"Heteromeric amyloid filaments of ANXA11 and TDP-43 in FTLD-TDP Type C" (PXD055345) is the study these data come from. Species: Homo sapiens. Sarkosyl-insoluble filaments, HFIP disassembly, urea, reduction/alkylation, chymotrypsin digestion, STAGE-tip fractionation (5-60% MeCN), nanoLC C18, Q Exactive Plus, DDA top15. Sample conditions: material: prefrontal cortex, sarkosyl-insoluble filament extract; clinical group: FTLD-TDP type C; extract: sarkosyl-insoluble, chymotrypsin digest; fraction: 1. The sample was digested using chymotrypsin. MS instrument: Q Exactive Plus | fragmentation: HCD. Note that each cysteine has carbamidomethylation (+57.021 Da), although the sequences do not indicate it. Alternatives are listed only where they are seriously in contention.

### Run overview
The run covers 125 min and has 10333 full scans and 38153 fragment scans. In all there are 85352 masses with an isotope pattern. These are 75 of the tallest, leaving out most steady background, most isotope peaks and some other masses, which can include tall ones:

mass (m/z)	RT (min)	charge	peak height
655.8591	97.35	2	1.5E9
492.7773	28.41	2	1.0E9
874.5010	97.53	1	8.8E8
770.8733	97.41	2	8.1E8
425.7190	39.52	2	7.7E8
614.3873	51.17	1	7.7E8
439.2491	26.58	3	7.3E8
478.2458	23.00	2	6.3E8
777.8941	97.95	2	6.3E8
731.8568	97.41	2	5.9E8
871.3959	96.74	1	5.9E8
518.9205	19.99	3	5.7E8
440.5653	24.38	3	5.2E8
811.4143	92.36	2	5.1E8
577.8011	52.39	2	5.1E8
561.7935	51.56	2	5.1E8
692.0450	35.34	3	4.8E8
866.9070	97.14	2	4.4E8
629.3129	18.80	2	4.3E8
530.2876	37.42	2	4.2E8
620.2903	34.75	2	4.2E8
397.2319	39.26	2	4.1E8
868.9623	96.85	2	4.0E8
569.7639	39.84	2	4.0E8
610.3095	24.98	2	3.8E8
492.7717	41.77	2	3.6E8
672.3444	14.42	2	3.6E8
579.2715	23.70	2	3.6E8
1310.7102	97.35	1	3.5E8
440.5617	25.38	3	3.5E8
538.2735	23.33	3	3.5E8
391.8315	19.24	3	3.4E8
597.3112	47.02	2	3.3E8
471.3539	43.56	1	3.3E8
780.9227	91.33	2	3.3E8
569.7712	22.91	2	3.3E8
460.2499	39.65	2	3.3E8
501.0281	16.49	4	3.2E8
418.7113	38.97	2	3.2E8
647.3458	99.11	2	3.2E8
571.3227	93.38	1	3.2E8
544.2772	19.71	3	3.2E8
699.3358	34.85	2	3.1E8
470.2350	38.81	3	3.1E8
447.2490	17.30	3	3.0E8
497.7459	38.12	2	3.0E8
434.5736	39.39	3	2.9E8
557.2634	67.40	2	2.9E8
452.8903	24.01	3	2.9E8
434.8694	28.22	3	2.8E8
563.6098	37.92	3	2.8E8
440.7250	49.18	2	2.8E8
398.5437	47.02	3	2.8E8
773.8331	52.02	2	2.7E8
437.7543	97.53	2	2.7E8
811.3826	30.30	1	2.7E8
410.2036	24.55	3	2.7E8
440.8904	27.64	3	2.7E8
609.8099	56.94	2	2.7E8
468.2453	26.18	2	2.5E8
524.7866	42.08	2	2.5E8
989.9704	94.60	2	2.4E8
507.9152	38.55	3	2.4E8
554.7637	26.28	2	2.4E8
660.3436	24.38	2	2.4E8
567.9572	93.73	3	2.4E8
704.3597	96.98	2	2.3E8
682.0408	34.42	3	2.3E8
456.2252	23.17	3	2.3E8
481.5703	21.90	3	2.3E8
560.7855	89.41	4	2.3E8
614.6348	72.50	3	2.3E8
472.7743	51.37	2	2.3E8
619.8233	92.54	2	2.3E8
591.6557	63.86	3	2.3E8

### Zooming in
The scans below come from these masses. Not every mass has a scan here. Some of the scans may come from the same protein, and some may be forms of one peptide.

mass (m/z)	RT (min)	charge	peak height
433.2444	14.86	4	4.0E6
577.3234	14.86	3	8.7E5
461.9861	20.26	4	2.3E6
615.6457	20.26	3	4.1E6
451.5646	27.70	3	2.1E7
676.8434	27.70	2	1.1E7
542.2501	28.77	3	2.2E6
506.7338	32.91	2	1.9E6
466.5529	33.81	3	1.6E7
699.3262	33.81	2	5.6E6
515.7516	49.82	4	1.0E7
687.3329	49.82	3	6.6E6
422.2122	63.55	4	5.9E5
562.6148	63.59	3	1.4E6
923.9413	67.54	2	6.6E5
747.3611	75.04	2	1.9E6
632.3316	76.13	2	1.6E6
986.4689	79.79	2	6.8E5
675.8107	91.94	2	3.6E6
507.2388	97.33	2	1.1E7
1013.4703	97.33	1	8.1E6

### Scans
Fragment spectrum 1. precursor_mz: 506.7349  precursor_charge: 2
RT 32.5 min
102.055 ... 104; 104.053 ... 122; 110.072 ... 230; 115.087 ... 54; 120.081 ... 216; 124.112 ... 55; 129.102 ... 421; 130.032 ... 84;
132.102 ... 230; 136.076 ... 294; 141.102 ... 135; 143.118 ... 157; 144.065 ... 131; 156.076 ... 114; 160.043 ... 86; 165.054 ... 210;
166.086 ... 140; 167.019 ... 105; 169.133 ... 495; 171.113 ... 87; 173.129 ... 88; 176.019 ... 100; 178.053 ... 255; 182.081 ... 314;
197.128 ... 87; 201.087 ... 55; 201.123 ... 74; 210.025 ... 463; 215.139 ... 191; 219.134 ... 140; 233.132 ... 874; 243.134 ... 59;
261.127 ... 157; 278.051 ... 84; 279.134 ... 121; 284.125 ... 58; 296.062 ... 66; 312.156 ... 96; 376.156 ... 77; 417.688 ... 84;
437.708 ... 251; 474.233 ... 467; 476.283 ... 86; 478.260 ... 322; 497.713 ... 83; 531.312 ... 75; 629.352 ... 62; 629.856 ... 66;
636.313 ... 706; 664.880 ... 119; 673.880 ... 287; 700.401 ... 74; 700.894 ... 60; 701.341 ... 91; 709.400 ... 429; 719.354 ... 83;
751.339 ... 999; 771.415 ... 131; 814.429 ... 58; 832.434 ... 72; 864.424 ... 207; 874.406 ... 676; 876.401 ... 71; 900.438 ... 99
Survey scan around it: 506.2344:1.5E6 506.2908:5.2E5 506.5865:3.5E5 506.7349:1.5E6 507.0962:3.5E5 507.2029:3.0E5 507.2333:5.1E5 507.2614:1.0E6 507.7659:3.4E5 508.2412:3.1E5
Peak assignments:
y1 +L	132.102
y2 +S	219.134
y4 +RT	476.283
y5 +C	636.313
y6 +D	751.339
y7 +L	864.424
b2 +M[+15.9949]L	261.127
b3 +D	376.156
y2-H2O	201.123
b2-CH4SO	197.128
b3-CH4SO	312.156
a2	233.132
parent-CH4SO²⁺	474.233
immonium M	104.053
Top hit: M[+15.9949]LDCRTSL as its M+1 isotope (prob. 99%)
Source protein: Non-selective voltage-gated ion channel VDAC3 (VDAC3, Q9Y277)

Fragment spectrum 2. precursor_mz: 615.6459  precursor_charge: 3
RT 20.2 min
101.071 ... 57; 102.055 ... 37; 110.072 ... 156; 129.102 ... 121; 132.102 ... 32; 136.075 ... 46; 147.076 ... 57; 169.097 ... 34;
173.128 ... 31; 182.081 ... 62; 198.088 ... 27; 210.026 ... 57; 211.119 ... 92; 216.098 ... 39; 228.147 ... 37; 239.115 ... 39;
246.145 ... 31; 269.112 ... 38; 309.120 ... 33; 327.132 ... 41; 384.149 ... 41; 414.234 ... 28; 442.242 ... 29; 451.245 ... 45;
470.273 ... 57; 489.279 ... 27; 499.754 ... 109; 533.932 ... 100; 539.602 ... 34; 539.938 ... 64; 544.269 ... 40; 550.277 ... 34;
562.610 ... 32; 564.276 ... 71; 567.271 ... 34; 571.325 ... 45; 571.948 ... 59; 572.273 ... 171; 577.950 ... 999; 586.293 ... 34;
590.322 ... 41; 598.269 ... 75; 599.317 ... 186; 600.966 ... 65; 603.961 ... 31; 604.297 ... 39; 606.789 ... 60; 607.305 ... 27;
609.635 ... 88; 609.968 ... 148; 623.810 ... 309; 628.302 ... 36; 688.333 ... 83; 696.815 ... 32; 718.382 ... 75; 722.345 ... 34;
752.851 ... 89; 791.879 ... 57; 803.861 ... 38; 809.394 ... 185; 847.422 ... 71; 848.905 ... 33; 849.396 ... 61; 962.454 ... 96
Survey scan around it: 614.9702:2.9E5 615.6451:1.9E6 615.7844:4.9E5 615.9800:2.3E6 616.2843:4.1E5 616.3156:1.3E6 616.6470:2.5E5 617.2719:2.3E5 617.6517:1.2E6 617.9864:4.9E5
Peak assignments:
y1 +L	132.102
y2 +N	246.145
y4 +SR	489.279
y5 +T	590.322
y6 +Q	718.382
y7 +E	847.422
y8 +D	962.454
y10²⁺ +QR	623.810
y11²⁺ +E	688.333
y12²⁺ +E	752.851
y13²⁺ +L	809.394
b2 +AR	228.147
b4 +LE	470.273
b5 +E	599.317
b7²⁺ +QR	442.242
b8²⁺ +D	499.754
b9²⁺ +E	564.276
b10²⁺ +Q	628.302
b12²⁺ +TS	722.345
b2-NH3	211.119
b13-NH3²⁺	791.879
b14-NH3²⁺	848.905
parent-H2O³⁺	609.635
parent-NH3³⁺	609.968
immonium Q	101.071
immonium E	102.055
Top hit: ARLEEQRDEQTSRNL (prob. 99%)
Source protein: Unconventional myosin-XVIIIa (MYO18A, Q92614)

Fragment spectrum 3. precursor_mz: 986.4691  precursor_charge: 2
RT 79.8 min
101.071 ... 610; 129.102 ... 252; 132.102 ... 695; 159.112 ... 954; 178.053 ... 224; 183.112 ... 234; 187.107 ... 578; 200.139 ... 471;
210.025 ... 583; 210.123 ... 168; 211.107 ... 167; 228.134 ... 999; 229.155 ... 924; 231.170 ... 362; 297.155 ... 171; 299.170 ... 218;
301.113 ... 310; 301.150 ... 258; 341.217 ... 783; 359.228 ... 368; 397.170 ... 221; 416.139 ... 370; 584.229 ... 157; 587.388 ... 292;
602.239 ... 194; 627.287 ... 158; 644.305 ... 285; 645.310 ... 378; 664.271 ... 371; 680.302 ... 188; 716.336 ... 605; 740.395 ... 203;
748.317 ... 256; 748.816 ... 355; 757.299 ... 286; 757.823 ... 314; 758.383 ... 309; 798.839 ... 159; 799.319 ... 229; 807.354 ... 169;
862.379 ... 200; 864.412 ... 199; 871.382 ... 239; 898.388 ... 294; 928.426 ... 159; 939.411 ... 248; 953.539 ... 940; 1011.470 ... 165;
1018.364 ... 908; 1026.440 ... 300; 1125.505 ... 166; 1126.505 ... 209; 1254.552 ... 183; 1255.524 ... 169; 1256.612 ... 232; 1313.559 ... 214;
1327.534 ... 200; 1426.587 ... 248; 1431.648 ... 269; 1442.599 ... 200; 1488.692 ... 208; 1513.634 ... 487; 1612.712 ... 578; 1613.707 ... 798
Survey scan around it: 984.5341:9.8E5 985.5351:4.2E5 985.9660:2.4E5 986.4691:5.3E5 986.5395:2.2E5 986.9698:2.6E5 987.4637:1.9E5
Peak assignments:
y1 +L	132.102
y2 +V	231.170
y3 +Q	359.228
y12	1256.612
b2 +SV	187.107
b3 +N	301.150
b6 +GED	602.239
b13	1313.559
b14 +E	1442.599
b15 +A	1513.634
b16 +V	1612.712
y3-H2O	341.217
b6-H2O	584.229
b9-H2O	871.382
b15-H2O²⁺	748.317
b17-NH3²⁺	862.379
a2	159.112
int. AVQ	299.170
int. NGE	301.113
int. NGED	416.139
immonium Q	101.071
b15-H2O²⁺+i	748.816
b16+i	1613.707
Top hit: SVNGEDLSSATHDEAVQVL as its M+1 isotope (prob. 99%)
Source protein: Alpha-1-syntrophin (SNTA1, Q13424)

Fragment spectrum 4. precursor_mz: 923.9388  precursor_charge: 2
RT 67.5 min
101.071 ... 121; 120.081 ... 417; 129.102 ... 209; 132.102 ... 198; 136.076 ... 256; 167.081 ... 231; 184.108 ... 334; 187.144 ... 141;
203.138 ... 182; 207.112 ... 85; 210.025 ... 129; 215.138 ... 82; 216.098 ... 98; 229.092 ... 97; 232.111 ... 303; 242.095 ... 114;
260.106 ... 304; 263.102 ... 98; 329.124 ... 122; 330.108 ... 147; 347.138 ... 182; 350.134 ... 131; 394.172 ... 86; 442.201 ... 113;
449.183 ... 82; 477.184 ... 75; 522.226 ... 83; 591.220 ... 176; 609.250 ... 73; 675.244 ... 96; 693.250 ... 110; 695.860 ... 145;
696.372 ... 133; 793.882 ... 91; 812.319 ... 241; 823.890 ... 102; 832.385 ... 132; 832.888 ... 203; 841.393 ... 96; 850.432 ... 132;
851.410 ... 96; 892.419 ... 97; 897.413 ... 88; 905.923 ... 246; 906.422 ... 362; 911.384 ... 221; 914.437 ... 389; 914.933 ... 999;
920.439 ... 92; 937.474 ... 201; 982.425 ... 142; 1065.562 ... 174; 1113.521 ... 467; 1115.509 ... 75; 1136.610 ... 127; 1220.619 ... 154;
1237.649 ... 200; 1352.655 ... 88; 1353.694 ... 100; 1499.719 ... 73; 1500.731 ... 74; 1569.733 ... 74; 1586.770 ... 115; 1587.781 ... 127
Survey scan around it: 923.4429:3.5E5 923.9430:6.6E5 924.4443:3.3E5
Peak assignments:
y3 +NNF	394.172
y4 +Q	522.226
y5 +S	609.250
y7 +KL	850.432
y8 +S	937.474
y9 +K	1065.562
y10 +A	1136.610
y12 +DT	1352.655
y13 +F	1499.719
y14 +S	1586.770
y14²⁺	793.882
b2 +QM	260.106
b3 +S	347.138
b11	1237.649
y2-NH3	263.102
y8-NH3	920.439
y14-NH3	1569.733
b2-H2O	242.095
b3-H2O	329.124
b3-NH3	330.108
b4-NH3	477.184
b5-H2O	591.220
b6-NH3	693.250
b11-NH3	1220.619
b15-NH3²⁺	832.385
a1	101.071
a2	232.111
parent-H2O²⁺	914.437
parent-NH3²⁺	914.933
int. SQ	216.098
int. NN	229.092
int. SFD	350.134
immonium F	120.081
b15-NH3²⁺+i	832.888
y13+i	1500.731
y14+i	1587.781
Top hit: QMSFDTAKSKLSQNNF as its M+1 isotope (prob. 90%)
Source protein: Non-selective voltage-gated ion channel VDAC3 (VDAC3, Q9Y277)

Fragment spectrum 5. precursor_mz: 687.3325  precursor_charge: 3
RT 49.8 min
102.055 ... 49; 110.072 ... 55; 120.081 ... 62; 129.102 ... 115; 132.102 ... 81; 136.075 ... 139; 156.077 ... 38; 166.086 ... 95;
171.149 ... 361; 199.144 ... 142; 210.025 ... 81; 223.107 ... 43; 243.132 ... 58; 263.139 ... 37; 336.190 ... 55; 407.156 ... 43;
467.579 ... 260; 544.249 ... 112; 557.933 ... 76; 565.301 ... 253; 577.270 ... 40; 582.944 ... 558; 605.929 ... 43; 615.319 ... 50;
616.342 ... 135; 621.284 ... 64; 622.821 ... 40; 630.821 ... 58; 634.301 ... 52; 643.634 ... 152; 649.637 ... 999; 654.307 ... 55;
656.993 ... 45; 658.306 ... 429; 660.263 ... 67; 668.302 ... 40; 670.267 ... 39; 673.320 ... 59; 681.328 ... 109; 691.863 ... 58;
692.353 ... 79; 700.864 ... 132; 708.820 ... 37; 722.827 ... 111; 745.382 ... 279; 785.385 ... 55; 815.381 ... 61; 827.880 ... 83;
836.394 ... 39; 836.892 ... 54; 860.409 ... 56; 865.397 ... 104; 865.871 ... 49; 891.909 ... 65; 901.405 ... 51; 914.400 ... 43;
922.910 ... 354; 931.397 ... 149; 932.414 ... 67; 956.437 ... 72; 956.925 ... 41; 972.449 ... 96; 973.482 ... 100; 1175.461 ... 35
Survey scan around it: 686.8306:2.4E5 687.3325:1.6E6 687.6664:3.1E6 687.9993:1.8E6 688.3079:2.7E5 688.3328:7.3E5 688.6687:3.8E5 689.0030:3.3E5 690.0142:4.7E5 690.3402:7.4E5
Peak assignments:
y1 +L	132.102
y5	616.342
y6 +E	745.382
y7 +D	860.409
y9²⁺ +RI	565.301
y11²⁺ +RD	700.864
y14³⁺ +CAD	582.944
y15³⁺ +D	621.284
y16³⁺ +V	654.307
b2 +VV	199.144
b6	660.263
b8 +RD	931.397
b9²⁺ +R	544.249
b11²⁺ +ID	658.306
b12²⁺ +E	722.827
b14²⁺ +AR	836.394
y2-H2O	243.132
y11-H2O²⁺	691.863
y11-NH3²⁺	692.353
y13-NH3²⁺	785.385
y14-NH3²⁺	865.397
y15-NH3²⁺	922.910
y16-NH3²⁺	972.449
b14-NH3²⁺	827.880
b15-NH3²⁺	891.909
b16-NH3²⁺	956.437
a2	171.149
parent-H2O³⁺	681.328
immonium E	102.055
b14²⁺+i	836.892
Top hit: VVDCADRDRIDEARQEL (prob. 99%)
Source protein: ADP-ribosylation factor 6 (ARF6, P62330)

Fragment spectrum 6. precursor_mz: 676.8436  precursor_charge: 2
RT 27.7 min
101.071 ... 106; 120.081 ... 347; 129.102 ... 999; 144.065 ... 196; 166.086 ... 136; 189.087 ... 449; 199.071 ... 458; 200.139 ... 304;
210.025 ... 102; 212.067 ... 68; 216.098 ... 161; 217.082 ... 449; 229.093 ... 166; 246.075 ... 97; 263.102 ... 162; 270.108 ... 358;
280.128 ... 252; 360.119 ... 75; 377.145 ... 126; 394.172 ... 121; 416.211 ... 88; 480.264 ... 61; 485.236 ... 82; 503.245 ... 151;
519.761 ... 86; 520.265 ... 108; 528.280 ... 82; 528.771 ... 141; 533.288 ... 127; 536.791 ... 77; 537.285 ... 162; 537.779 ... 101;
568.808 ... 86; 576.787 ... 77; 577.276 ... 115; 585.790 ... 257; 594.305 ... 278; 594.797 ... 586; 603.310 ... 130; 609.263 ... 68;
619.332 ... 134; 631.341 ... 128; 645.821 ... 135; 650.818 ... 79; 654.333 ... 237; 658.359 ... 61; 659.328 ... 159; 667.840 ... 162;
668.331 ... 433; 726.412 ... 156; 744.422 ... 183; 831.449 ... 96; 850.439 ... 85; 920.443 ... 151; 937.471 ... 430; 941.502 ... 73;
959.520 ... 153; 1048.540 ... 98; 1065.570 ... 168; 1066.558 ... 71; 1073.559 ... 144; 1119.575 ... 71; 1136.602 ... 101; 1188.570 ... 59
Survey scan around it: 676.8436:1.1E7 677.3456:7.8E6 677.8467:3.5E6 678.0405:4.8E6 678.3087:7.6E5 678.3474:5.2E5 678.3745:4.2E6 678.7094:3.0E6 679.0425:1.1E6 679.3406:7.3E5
Peak assignments:
y1 +F	166.086
y2 +N	280.128
y3 +N	394.172
y5 +SQ	609.263
y7 +KL	850.439
y8 +S	937.471
y9 +K	1065.570
y9²⁺	533.288
y10 +A	1136.602
y10²⁺	568.808
y11²⁺ +T	619.332
b2 +DT	217.082
b4 +AK	416.211
b5 +S	503.245
b6 +K	631.341
b7 +L	744.422
b8 +S	831.449
b9 +Q	959.520
b9²⁺	480.264
b10 +N	1073.559
b10²⁺	537.285
b11²⁺ +N	594.305
y2-NH3	263.102
y3-NH3	377.145
y8-NH3	920.443
y9-NH3	1048.540
y10-NH3	1119.575
b2-H2O	199.071
b3-H2O	270.108
b5-H2O	485.236
b7-H2O	726.412
b9-H2O	941.502
b10-H2O²⁺	528.280
b10-NH3²⁺	528.771
b11-NH3²⁺	585.790
a2	189.087
parent-H2O²⁺	667.840
parent-NH3²⁺	668.331
int. AK	200.139
int. SQ	216.098
int. NN	229.093
immonium Q	101.071
immonium F	120.081
Top hit: DTAKSKLSQNNF (prob. 99%)
Source protein: Non-selective voltage-gated ion channel VDAC3 (VDAC3, Q9Y277)

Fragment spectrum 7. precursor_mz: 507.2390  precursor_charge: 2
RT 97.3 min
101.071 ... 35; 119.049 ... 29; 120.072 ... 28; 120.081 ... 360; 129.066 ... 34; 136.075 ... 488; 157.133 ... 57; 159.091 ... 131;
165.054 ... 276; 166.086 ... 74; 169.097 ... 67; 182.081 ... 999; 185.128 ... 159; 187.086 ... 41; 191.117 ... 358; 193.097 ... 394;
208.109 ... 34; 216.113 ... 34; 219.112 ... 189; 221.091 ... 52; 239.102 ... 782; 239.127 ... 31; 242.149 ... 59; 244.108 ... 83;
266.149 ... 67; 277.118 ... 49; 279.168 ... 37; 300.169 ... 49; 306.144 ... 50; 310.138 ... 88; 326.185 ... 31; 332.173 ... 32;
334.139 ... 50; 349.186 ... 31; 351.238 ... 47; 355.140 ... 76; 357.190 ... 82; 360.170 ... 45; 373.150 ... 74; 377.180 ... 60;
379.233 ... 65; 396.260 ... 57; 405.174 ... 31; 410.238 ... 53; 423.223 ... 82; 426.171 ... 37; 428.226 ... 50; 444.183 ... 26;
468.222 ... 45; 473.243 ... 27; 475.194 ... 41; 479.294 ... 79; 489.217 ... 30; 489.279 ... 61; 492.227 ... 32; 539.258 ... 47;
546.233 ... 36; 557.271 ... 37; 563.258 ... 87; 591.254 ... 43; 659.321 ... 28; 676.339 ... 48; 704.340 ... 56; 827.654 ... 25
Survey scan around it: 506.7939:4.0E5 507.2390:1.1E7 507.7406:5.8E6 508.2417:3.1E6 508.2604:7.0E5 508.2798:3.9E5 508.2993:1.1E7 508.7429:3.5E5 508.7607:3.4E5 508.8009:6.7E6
Peak assignments:
y1 +Y	182.081
y2 +G	239.102
y3 +A	310.138
y4 +L	423.223
b2 +AF	219.112
b4 +EG	405.174
b5 +W	591.254
b6 +L	704.340
y2-H2O	221.091
a2	191.117
a4	377.180
a5	563.258
a6	676.339
int. AG-CO	101.071
int. AG	129.066
int. LA-CO	157.133
int. LA	185.128
int. GW-CO	216.113
int. LAG	242.149
int. GW	244.108
int. FE	277.118
int. WL	300.169
int. FEG	334.139
int. EGW-H2O	355.140
int. GWL	357.190
int. EGW	373.150
int. GWLA	428.226
immonium F	120.081
immonium Y	136.075
immonium W	159.091
Top hit: AFEGWLAGY (prob. 99%)
Source protein: Non-selective voltage-gated ion channel VDAC3 (VDAC3, Q9Y277)

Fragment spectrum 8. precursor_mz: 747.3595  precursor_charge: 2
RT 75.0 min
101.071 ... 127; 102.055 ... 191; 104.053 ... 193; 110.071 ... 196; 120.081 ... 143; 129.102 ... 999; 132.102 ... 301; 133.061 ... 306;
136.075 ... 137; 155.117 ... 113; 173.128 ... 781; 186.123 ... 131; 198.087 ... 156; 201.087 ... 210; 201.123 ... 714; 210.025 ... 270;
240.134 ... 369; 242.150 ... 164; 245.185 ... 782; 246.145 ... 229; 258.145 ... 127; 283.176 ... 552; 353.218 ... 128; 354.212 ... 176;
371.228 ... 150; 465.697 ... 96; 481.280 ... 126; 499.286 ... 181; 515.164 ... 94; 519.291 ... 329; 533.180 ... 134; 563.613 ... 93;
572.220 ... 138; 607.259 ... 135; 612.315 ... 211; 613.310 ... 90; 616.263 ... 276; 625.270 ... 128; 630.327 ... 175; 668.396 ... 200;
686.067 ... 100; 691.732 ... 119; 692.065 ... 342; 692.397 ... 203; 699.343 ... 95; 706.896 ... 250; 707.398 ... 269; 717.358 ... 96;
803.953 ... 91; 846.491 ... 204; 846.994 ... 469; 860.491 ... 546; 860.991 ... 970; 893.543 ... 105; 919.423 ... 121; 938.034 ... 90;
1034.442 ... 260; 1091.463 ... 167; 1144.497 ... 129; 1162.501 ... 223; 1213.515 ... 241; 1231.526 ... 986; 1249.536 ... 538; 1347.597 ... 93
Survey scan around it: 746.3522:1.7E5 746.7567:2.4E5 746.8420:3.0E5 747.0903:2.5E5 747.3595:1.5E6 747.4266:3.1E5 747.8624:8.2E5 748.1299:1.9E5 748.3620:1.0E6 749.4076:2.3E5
Peak assignments:
y1 +L	132.102
y2 +L	245.185
b2 +EK	258.145
b3 +L	371.228
b4 +Q	499.286
b5 +M	630.327
b6 +S	717.358
b8 +SD	919.423
b9 +D	1034.442
b10 +G	1091.463
b11 +A	1162.501
b12 +S	1249.536
b12²⁺	625.270
b2-H2O	240.134
b3-H2O	353.218
b4-H2O	481.280
b5-H2O	612.315
b6-H2O	699.343
b11-H2O	1144.497
b12-H2O	1231.526
b12-H2O²⁺	616.263
a1	102.055
immonium Q	101.071
immonium M	104.053
Top hit: EKLQMSSDDGASLL (prob. 99%)
Source protein: Alpha-1-syntrophin (SNTA1, Q13424)

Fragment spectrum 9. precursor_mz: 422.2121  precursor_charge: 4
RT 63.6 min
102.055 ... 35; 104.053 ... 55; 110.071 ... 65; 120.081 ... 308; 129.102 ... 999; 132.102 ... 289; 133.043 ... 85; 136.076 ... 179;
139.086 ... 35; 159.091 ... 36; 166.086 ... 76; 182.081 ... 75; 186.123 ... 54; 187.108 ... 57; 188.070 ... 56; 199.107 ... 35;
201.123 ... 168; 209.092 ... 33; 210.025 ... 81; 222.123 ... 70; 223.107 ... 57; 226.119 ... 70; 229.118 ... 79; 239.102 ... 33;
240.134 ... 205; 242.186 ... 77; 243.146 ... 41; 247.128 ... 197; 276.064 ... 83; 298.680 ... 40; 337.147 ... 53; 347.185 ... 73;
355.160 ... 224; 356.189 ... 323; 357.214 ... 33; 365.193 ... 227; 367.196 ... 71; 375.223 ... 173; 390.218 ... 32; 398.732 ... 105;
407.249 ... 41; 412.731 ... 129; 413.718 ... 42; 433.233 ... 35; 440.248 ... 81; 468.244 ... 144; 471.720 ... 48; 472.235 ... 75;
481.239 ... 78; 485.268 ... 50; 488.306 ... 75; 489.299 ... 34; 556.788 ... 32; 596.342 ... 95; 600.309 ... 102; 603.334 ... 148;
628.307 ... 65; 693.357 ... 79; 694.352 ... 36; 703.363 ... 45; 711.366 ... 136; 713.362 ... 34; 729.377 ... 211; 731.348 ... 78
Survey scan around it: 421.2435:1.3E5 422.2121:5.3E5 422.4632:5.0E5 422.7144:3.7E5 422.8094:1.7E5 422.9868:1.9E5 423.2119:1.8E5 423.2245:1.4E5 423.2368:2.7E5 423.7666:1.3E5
Peak assignments:
y1 +Y	182.081
y2 +G	239.102
y3 +K	367.196
y4 +N	481.239
y5 +F	628.307
y10²⁺	556.788
y12³⁺ +GK	433.233
b2 +CD	276.064
b8-H2O²⁺	413.718
b9-NH3²⁺	471.720
a1	133.043
immonium F	120.081
immonium Y	136.076
Top hit: CDLGKAAKDVFNKGY (prob. 99%)
Source protein: Non-selective voltage-gated ion channel VDAC3 (VDAC3, Q9Y277)

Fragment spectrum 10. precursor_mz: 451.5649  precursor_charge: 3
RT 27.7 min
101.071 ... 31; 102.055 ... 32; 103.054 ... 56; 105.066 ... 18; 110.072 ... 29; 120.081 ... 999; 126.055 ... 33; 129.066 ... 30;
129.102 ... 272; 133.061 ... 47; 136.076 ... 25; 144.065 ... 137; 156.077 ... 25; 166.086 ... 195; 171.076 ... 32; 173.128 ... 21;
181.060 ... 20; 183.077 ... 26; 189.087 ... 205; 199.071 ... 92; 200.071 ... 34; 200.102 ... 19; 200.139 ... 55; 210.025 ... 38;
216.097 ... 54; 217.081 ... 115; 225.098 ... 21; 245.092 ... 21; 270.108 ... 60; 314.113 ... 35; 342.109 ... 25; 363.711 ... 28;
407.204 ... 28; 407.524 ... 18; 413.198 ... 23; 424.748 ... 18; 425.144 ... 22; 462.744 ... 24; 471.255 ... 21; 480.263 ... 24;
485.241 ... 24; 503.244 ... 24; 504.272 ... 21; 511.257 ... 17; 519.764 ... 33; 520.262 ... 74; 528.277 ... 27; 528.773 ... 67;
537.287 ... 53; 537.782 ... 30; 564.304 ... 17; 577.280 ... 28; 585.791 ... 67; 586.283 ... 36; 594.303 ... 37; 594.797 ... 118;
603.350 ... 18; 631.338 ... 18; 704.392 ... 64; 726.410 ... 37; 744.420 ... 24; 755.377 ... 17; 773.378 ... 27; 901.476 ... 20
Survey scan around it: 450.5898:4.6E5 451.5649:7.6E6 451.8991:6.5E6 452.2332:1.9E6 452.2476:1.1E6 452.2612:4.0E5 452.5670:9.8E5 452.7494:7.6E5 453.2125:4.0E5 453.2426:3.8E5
Same neutral mass as scan 6, at another charge and at about the same time. Shared peaks include that scan's b2, b5, b6, b7, b9²⁺, b10²⁺, b11²⁺ and y1.
Peak assignments:
y1 +F	166.086
b2 +DT	217.081
b5 +AKS	503.244
b6 +K	631.338
b7 +L	744.420
b9²⁺ +SQ	480.263
b10²⁺ +N	537.287
b11²⁺ +N	594.303
b2-H2O	199.071
b3-H2O	270.108
b7-H2O	726.410
b7-H2O²⁺	363.711
b9-H2O²⁺	471.255
b10-H2O²⁺	528.277
b10-NH3²⁺	528.773
b11-NH3²⁺	585.791
a2	189.087
int. AK	200.139
int. SQ	216.097
immonium Q	101.071
immonium F	120.081
Top hit: DTAKSKLSQNNF (prob. 99%)
Source protein: Non-selective voltage-gated ion channel VDAC3 (VDAC3, Q9Y277)

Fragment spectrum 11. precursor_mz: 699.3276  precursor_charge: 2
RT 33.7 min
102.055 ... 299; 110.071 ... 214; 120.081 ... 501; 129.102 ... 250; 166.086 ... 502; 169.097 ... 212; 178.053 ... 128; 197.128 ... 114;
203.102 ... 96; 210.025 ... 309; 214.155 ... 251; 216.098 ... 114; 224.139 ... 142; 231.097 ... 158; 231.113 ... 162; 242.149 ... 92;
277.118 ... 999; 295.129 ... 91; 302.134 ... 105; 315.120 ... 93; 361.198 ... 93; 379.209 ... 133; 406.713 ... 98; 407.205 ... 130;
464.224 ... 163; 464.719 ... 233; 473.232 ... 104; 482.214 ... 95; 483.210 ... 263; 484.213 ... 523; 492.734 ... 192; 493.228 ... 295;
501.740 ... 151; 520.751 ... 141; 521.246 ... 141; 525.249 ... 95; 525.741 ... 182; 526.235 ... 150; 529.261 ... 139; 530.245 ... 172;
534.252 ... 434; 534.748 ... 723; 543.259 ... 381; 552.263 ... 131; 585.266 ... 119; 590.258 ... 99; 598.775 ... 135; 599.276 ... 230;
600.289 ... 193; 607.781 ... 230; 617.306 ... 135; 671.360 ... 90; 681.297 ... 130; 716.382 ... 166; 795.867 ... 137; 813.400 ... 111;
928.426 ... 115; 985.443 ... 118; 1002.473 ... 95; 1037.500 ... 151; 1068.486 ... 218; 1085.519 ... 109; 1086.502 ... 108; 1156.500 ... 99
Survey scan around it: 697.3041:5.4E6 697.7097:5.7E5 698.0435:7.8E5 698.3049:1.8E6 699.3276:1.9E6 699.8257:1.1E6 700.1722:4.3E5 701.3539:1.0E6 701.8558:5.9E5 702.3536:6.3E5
Peak assignments:
y1 +F	166.086
y2 +E	295.129
y10	1156.500
b2 +QL	242.149
b3 +H	379.209
b6 +THV	716.382
b8²⁺ +ND	473.232
b9 +G	1002.473
b9²⁺	501.740
b10²⁺ +T	552.263
y2-H2O	277.118
b2-H2O	224.139
b3-H2O	361.198
b5-NH3	600.289
b7-NH3	813.400
b7-H2O²⁺	406.713
b7-NH3²⁺	407.205
b8-NH3	928.426
b8-H2O²⁺	464.224
b8-NH3²⁺	464.719
b9-NH3	985.443
b9-H2O²⁺	492.734
b9-NH3²⁺	493.228
b10-H2O	1085.519
b10-NH3	1086.502
b10-H2O²⁺	543.259
b11-H2O²⁺	607.781
a2	214.155
int. TE-CO	203.102
int. TE	231.097
immonium E	102.055
immonium H	110.071
immonium F	120.081
Top hit: QLHTHVNDGTEF (prob. 99%)
Source protein: Non-selective voltage-gated ion channel VDAC3 (VDAC3, Q9Y277)

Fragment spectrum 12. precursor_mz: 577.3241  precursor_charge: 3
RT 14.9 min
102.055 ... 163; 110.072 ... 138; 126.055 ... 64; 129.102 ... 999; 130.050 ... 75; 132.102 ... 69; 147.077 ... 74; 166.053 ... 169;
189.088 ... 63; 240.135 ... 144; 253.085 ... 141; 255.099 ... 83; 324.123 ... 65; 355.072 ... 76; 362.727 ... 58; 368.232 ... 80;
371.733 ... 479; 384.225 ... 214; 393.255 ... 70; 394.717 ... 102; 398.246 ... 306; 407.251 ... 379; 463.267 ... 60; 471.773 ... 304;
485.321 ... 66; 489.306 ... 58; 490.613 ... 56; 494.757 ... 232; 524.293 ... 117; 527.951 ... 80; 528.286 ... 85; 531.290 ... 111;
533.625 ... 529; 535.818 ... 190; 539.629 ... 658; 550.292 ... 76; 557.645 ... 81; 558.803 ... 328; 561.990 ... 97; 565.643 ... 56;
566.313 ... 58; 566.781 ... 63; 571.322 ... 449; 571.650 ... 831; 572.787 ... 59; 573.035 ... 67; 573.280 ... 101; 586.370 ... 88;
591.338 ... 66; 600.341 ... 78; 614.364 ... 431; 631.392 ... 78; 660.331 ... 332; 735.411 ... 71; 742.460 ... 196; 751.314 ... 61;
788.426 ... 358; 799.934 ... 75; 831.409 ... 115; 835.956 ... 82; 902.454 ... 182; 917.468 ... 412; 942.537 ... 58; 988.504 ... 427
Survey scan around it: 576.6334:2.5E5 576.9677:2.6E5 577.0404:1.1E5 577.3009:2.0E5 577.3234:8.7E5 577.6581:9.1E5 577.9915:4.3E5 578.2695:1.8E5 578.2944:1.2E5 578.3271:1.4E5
Peak assignments:
y1 +L	132.102
y4 +RNE	531.290
y5 +E	660.331
y6 +K	788.426
y6²⁺	394.717
y7 +E	917.468
y8 +A	988.504
y8²⁺	494.757
y9²⁺ +K	558.803
b4	485.321
b5 +E	614.364
b6 +K	742.460
b6²⁺	371.733
b7²⁺ +A	407.251
b8 +E	942.537
b8²⁺	471.773
b9²⁺ +K	535.818
b10²⁺ +E	600.341
b12²⁺ +RN	735.411
b13²⁺ +E	799.934
y9-NH3²⁺	550.292
b6-H2O²⁺	362.727
b7-H2O²⁺	398.246
b10-H2O²⁺	591.338
a5	586.370
parent-H2O³⁺	571.322
parent-NH3³⁺	571.650
int. KERN	528.286
immonium E	102.055
Top hit: RSKLEKAEKERNEL (prob. 99%)
Source protein: Unconventional myosin-XVIIIa (MYO18A, Q92614)

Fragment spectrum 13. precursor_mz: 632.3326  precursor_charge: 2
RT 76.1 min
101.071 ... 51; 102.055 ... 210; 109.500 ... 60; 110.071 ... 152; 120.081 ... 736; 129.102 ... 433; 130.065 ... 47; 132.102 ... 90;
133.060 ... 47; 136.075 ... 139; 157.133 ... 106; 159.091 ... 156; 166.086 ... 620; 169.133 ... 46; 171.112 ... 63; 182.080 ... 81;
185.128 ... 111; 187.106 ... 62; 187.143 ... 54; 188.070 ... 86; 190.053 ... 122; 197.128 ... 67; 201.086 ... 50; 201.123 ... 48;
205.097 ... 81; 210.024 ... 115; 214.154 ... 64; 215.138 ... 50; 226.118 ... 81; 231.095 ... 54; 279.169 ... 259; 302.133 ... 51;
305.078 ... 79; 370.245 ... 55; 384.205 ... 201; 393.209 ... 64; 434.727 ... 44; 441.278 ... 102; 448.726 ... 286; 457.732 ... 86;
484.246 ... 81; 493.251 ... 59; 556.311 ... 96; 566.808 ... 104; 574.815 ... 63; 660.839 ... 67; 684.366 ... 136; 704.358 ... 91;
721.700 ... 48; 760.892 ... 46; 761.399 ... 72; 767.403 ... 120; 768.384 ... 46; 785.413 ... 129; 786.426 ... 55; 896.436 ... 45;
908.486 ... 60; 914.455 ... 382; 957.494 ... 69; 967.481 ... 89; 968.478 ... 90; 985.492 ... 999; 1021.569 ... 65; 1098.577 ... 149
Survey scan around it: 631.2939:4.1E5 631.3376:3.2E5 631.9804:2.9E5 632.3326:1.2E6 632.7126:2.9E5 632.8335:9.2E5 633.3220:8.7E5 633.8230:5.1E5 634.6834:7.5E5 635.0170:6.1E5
Peak assignments:
y1 +F	166.086
y2 +L	279.169
b4	370.245
b5 +A	441.278
b6 +D	556.311
b7 +Q	684.366
b8 +T	785.413
b8²⁺	393.209
b9 +E	914.455
b9²⁺	457.732
b10 +A	985.492
b10²⁺	493.251
b11 +L	1098.577
b8-H2O	767.403
b8-NH3	768.384
b8-H2O²⁺	384.205
b9-H2O²⁺	448.726
b10-H2O	967.481
b10-H2O²⁺	484.246
a10	957.494
int. LA-CO	157.133
int. GL	171.112
int. LA	185.128
int. EA	201.086
int. TE	231.095
int. TEA	302.133
immonium Q	101.071
immonium E	102.055
immonium F	120.081
b10-H2O+i	968.478
Top hit: KGLAADQTEALF (prob. 99%)
Source protein: Alpha-1-syntrophin (SNTA1, Q13424)

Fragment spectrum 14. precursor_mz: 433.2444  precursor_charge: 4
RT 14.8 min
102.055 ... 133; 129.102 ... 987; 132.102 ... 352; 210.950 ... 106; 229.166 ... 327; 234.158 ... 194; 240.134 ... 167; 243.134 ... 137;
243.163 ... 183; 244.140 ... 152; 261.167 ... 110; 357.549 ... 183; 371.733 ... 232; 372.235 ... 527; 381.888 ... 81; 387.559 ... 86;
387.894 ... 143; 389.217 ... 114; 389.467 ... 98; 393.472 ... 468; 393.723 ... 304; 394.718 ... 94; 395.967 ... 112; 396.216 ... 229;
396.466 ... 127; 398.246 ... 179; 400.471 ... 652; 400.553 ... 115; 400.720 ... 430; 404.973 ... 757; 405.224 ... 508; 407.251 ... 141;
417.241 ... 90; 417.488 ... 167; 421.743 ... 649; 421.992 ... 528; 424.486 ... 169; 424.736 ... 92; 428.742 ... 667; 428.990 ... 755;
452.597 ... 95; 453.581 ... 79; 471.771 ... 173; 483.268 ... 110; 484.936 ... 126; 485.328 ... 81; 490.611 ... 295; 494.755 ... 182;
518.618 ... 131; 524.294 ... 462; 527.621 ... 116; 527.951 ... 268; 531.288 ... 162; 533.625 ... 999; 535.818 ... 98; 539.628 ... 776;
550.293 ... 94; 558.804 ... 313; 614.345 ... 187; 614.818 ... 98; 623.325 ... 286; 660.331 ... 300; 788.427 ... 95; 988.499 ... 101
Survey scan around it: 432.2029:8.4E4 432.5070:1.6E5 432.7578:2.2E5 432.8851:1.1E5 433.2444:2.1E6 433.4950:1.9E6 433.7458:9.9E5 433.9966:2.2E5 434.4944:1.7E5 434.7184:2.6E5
The same neutral mass as scan 12, in a different charge state and at about the same time. The peaks in common include scan 12's y1, y4, y5, y6, y6²⁺, y8, y8²⁺ and y9²⁺.
Peak assignments:
y1 +L	132.102
y4 +RNE	531.288
y5 +E	660.331
y6 +K	788.427
y6²⁺	394.718
y8 +AE	988.499
y8²⁺	494.755
y9²⁺ +K	558.804
y10²⁺ +E	623.325
y11³⁺ +L	453.581
b2 +RS	244.140
b3 +K	372.235
b4²⁺ +L	243.163
b6²⁺ +EK	371.733
b7²⁺ +A	407.251
b8²⁺ +E	471.771
b9²⁺ +K	535.818
b9³⁺	357.549
b11³⁺ +ER	452.597
b12³⁺ +N	490.611
b13³⁺ +E	533.625
y2-H2O	243.134
y9-NH3²⁺	550.293
y10-NH3²⁺	614.818
b4-H2O²⁺	234.158
b7-H2O²⁺	398.246
parent-H2O⁴⁺	428.742
parent-NH3⁴⁺	428.990
immonium E	102.055
Top hit: RSKLEKAEKERNEL (prob. 99%)
Source protein: Unconventional myosin-XVIIIa (MYO18A, Q92614)

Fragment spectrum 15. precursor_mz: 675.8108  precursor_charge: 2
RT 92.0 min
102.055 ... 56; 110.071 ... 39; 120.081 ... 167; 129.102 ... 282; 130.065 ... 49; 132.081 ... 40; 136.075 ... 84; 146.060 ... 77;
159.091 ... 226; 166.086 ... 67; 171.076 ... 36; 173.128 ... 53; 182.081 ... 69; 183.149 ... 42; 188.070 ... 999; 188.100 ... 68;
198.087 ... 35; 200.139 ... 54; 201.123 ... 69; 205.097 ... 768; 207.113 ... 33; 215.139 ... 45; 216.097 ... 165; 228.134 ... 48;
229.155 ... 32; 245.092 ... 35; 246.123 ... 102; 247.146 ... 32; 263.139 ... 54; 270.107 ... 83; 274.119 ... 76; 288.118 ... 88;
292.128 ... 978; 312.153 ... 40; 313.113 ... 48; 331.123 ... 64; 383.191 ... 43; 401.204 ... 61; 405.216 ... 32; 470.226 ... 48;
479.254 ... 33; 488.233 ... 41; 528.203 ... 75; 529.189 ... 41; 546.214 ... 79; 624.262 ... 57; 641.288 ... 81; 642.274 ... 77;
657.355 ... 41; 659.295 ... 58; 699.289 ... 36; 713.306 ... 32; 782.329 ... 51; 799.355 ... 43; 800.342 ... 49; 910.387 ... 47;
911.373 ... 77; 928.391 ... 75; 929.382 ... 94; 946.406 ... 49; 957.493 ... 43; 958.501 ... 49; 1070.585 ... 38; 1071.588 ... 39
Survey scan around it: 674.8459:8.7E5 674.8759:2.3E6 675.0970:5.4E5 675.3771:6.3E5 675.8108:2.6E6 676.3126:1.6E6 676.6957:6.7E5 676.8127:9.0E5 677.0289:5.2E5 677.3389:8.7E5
Peak assignments:
y1 +W	205.097
y2 +S	292.128
y3 +I	405.216
b2 +NT	216.097
b3 +D	331.123
b5 +NT	546.214
b6 +L	659.295
b9 +GTE	946.406
y2-H2O	274.119
b2-H2O	198.087
b3-H2O	313.113
b5-H2O	528.203
b5-NH3	529.189
b6-H2O	641.288
b6-NH3	642.274
b7-NH3	699.289
b8-H2O	799.355
b8-NH3	800.342
b9-H2O	928.391
b9-NH3	929.382
a2	188.100
int. IS-CO	173.128
int. IS	201.123
int. TL	215.139
int. GTE-H2O	270.107
int. GTE	288.118
int. LGTE	401.204
immonium E	102.055
immonium W	159.091
Top hit: NTDNTLGTEISW (prob. 99%)
Source protein: Non-selective voltage-gated ion channel VDAC3 (VDAC3, Q9Y277)

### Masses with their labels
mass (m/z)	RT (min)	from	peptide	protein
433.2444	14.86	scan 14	RSKLEKAEKERNEL	MYO18A
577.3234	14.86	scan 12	RSKLEKAEKERNEL	MYO18A
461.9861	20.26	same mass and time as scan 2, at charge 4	ARLEEQRDEQTSRNL	MYO18A
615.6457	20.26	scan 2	ARLEEQRDEQTSRNL	MYO18A
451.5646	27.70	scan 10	DTAKSKLSQNNF	VDAC3
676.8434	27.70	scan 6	DTAKSKLSQNNF	VDAC3
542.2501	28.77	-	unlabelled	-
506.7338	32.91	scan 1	M[+15.9949]LDCRTSL as its M+1 isotope	VDAC3
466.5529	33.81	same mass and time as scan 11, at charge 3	QLHTHVNDGTEF	VDAC3
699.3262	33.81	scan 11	QLHTHVNDGTEF	VDAC3
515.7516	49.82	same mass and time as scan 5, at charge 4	VVDCADRDRIDEARQEL	ARF6
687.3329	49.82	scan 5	VVDCADRDRIDEARQEL	ARF6
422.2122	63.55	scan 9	CDLGKAAKDVFNKGY	VDAC3
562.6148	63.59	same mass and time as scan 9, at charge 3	CDLGKAAKDVFNKGY	VDAC3
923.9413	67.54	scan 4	QMSFDTAKSKLSQNNF as its M+1 isotope	VDAC3
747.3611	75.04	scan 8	EKLQMSSDDGASLL	SNTA1
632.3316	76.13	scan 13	KGLAADQTEALF	SNTA1
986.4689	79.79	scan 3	SVNGEDLSSATHDEAVQVL as its M+1 isotope	SNTA1
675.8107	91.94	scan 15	NTDNTLGTEISW	VDAC3
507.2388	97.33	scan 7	AFEGWLAGY	VDAC3
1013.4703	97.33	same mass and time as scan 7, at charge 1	AFEGWLAGY	VDAC3

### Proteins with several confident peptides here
- Scans 1, 4, 6, 7, 9, 10, 11 and 15: 7 peptides of Non-selective voltage-gated ion channel VDAC3 (VDAC3, Q9Y277). These scans cover residues 8-22, 76-87, 145-169, 179-190 and 226-233 of its 283 residues.
- Scans 2, 12 and 14: 2 peptides of Unconventional myosin-XVIIIa (MYO18A, Q92614). These scans cover residues 1178-1192 and 1267-1280 of its 2054 residues.
- Scans 3, 8 and 13: 3 peptides of Alpha-1-syntrophin (SNTA1, Q13424). These scans cover residues 119-130, 137-155 and 451-464 of its 505 residues.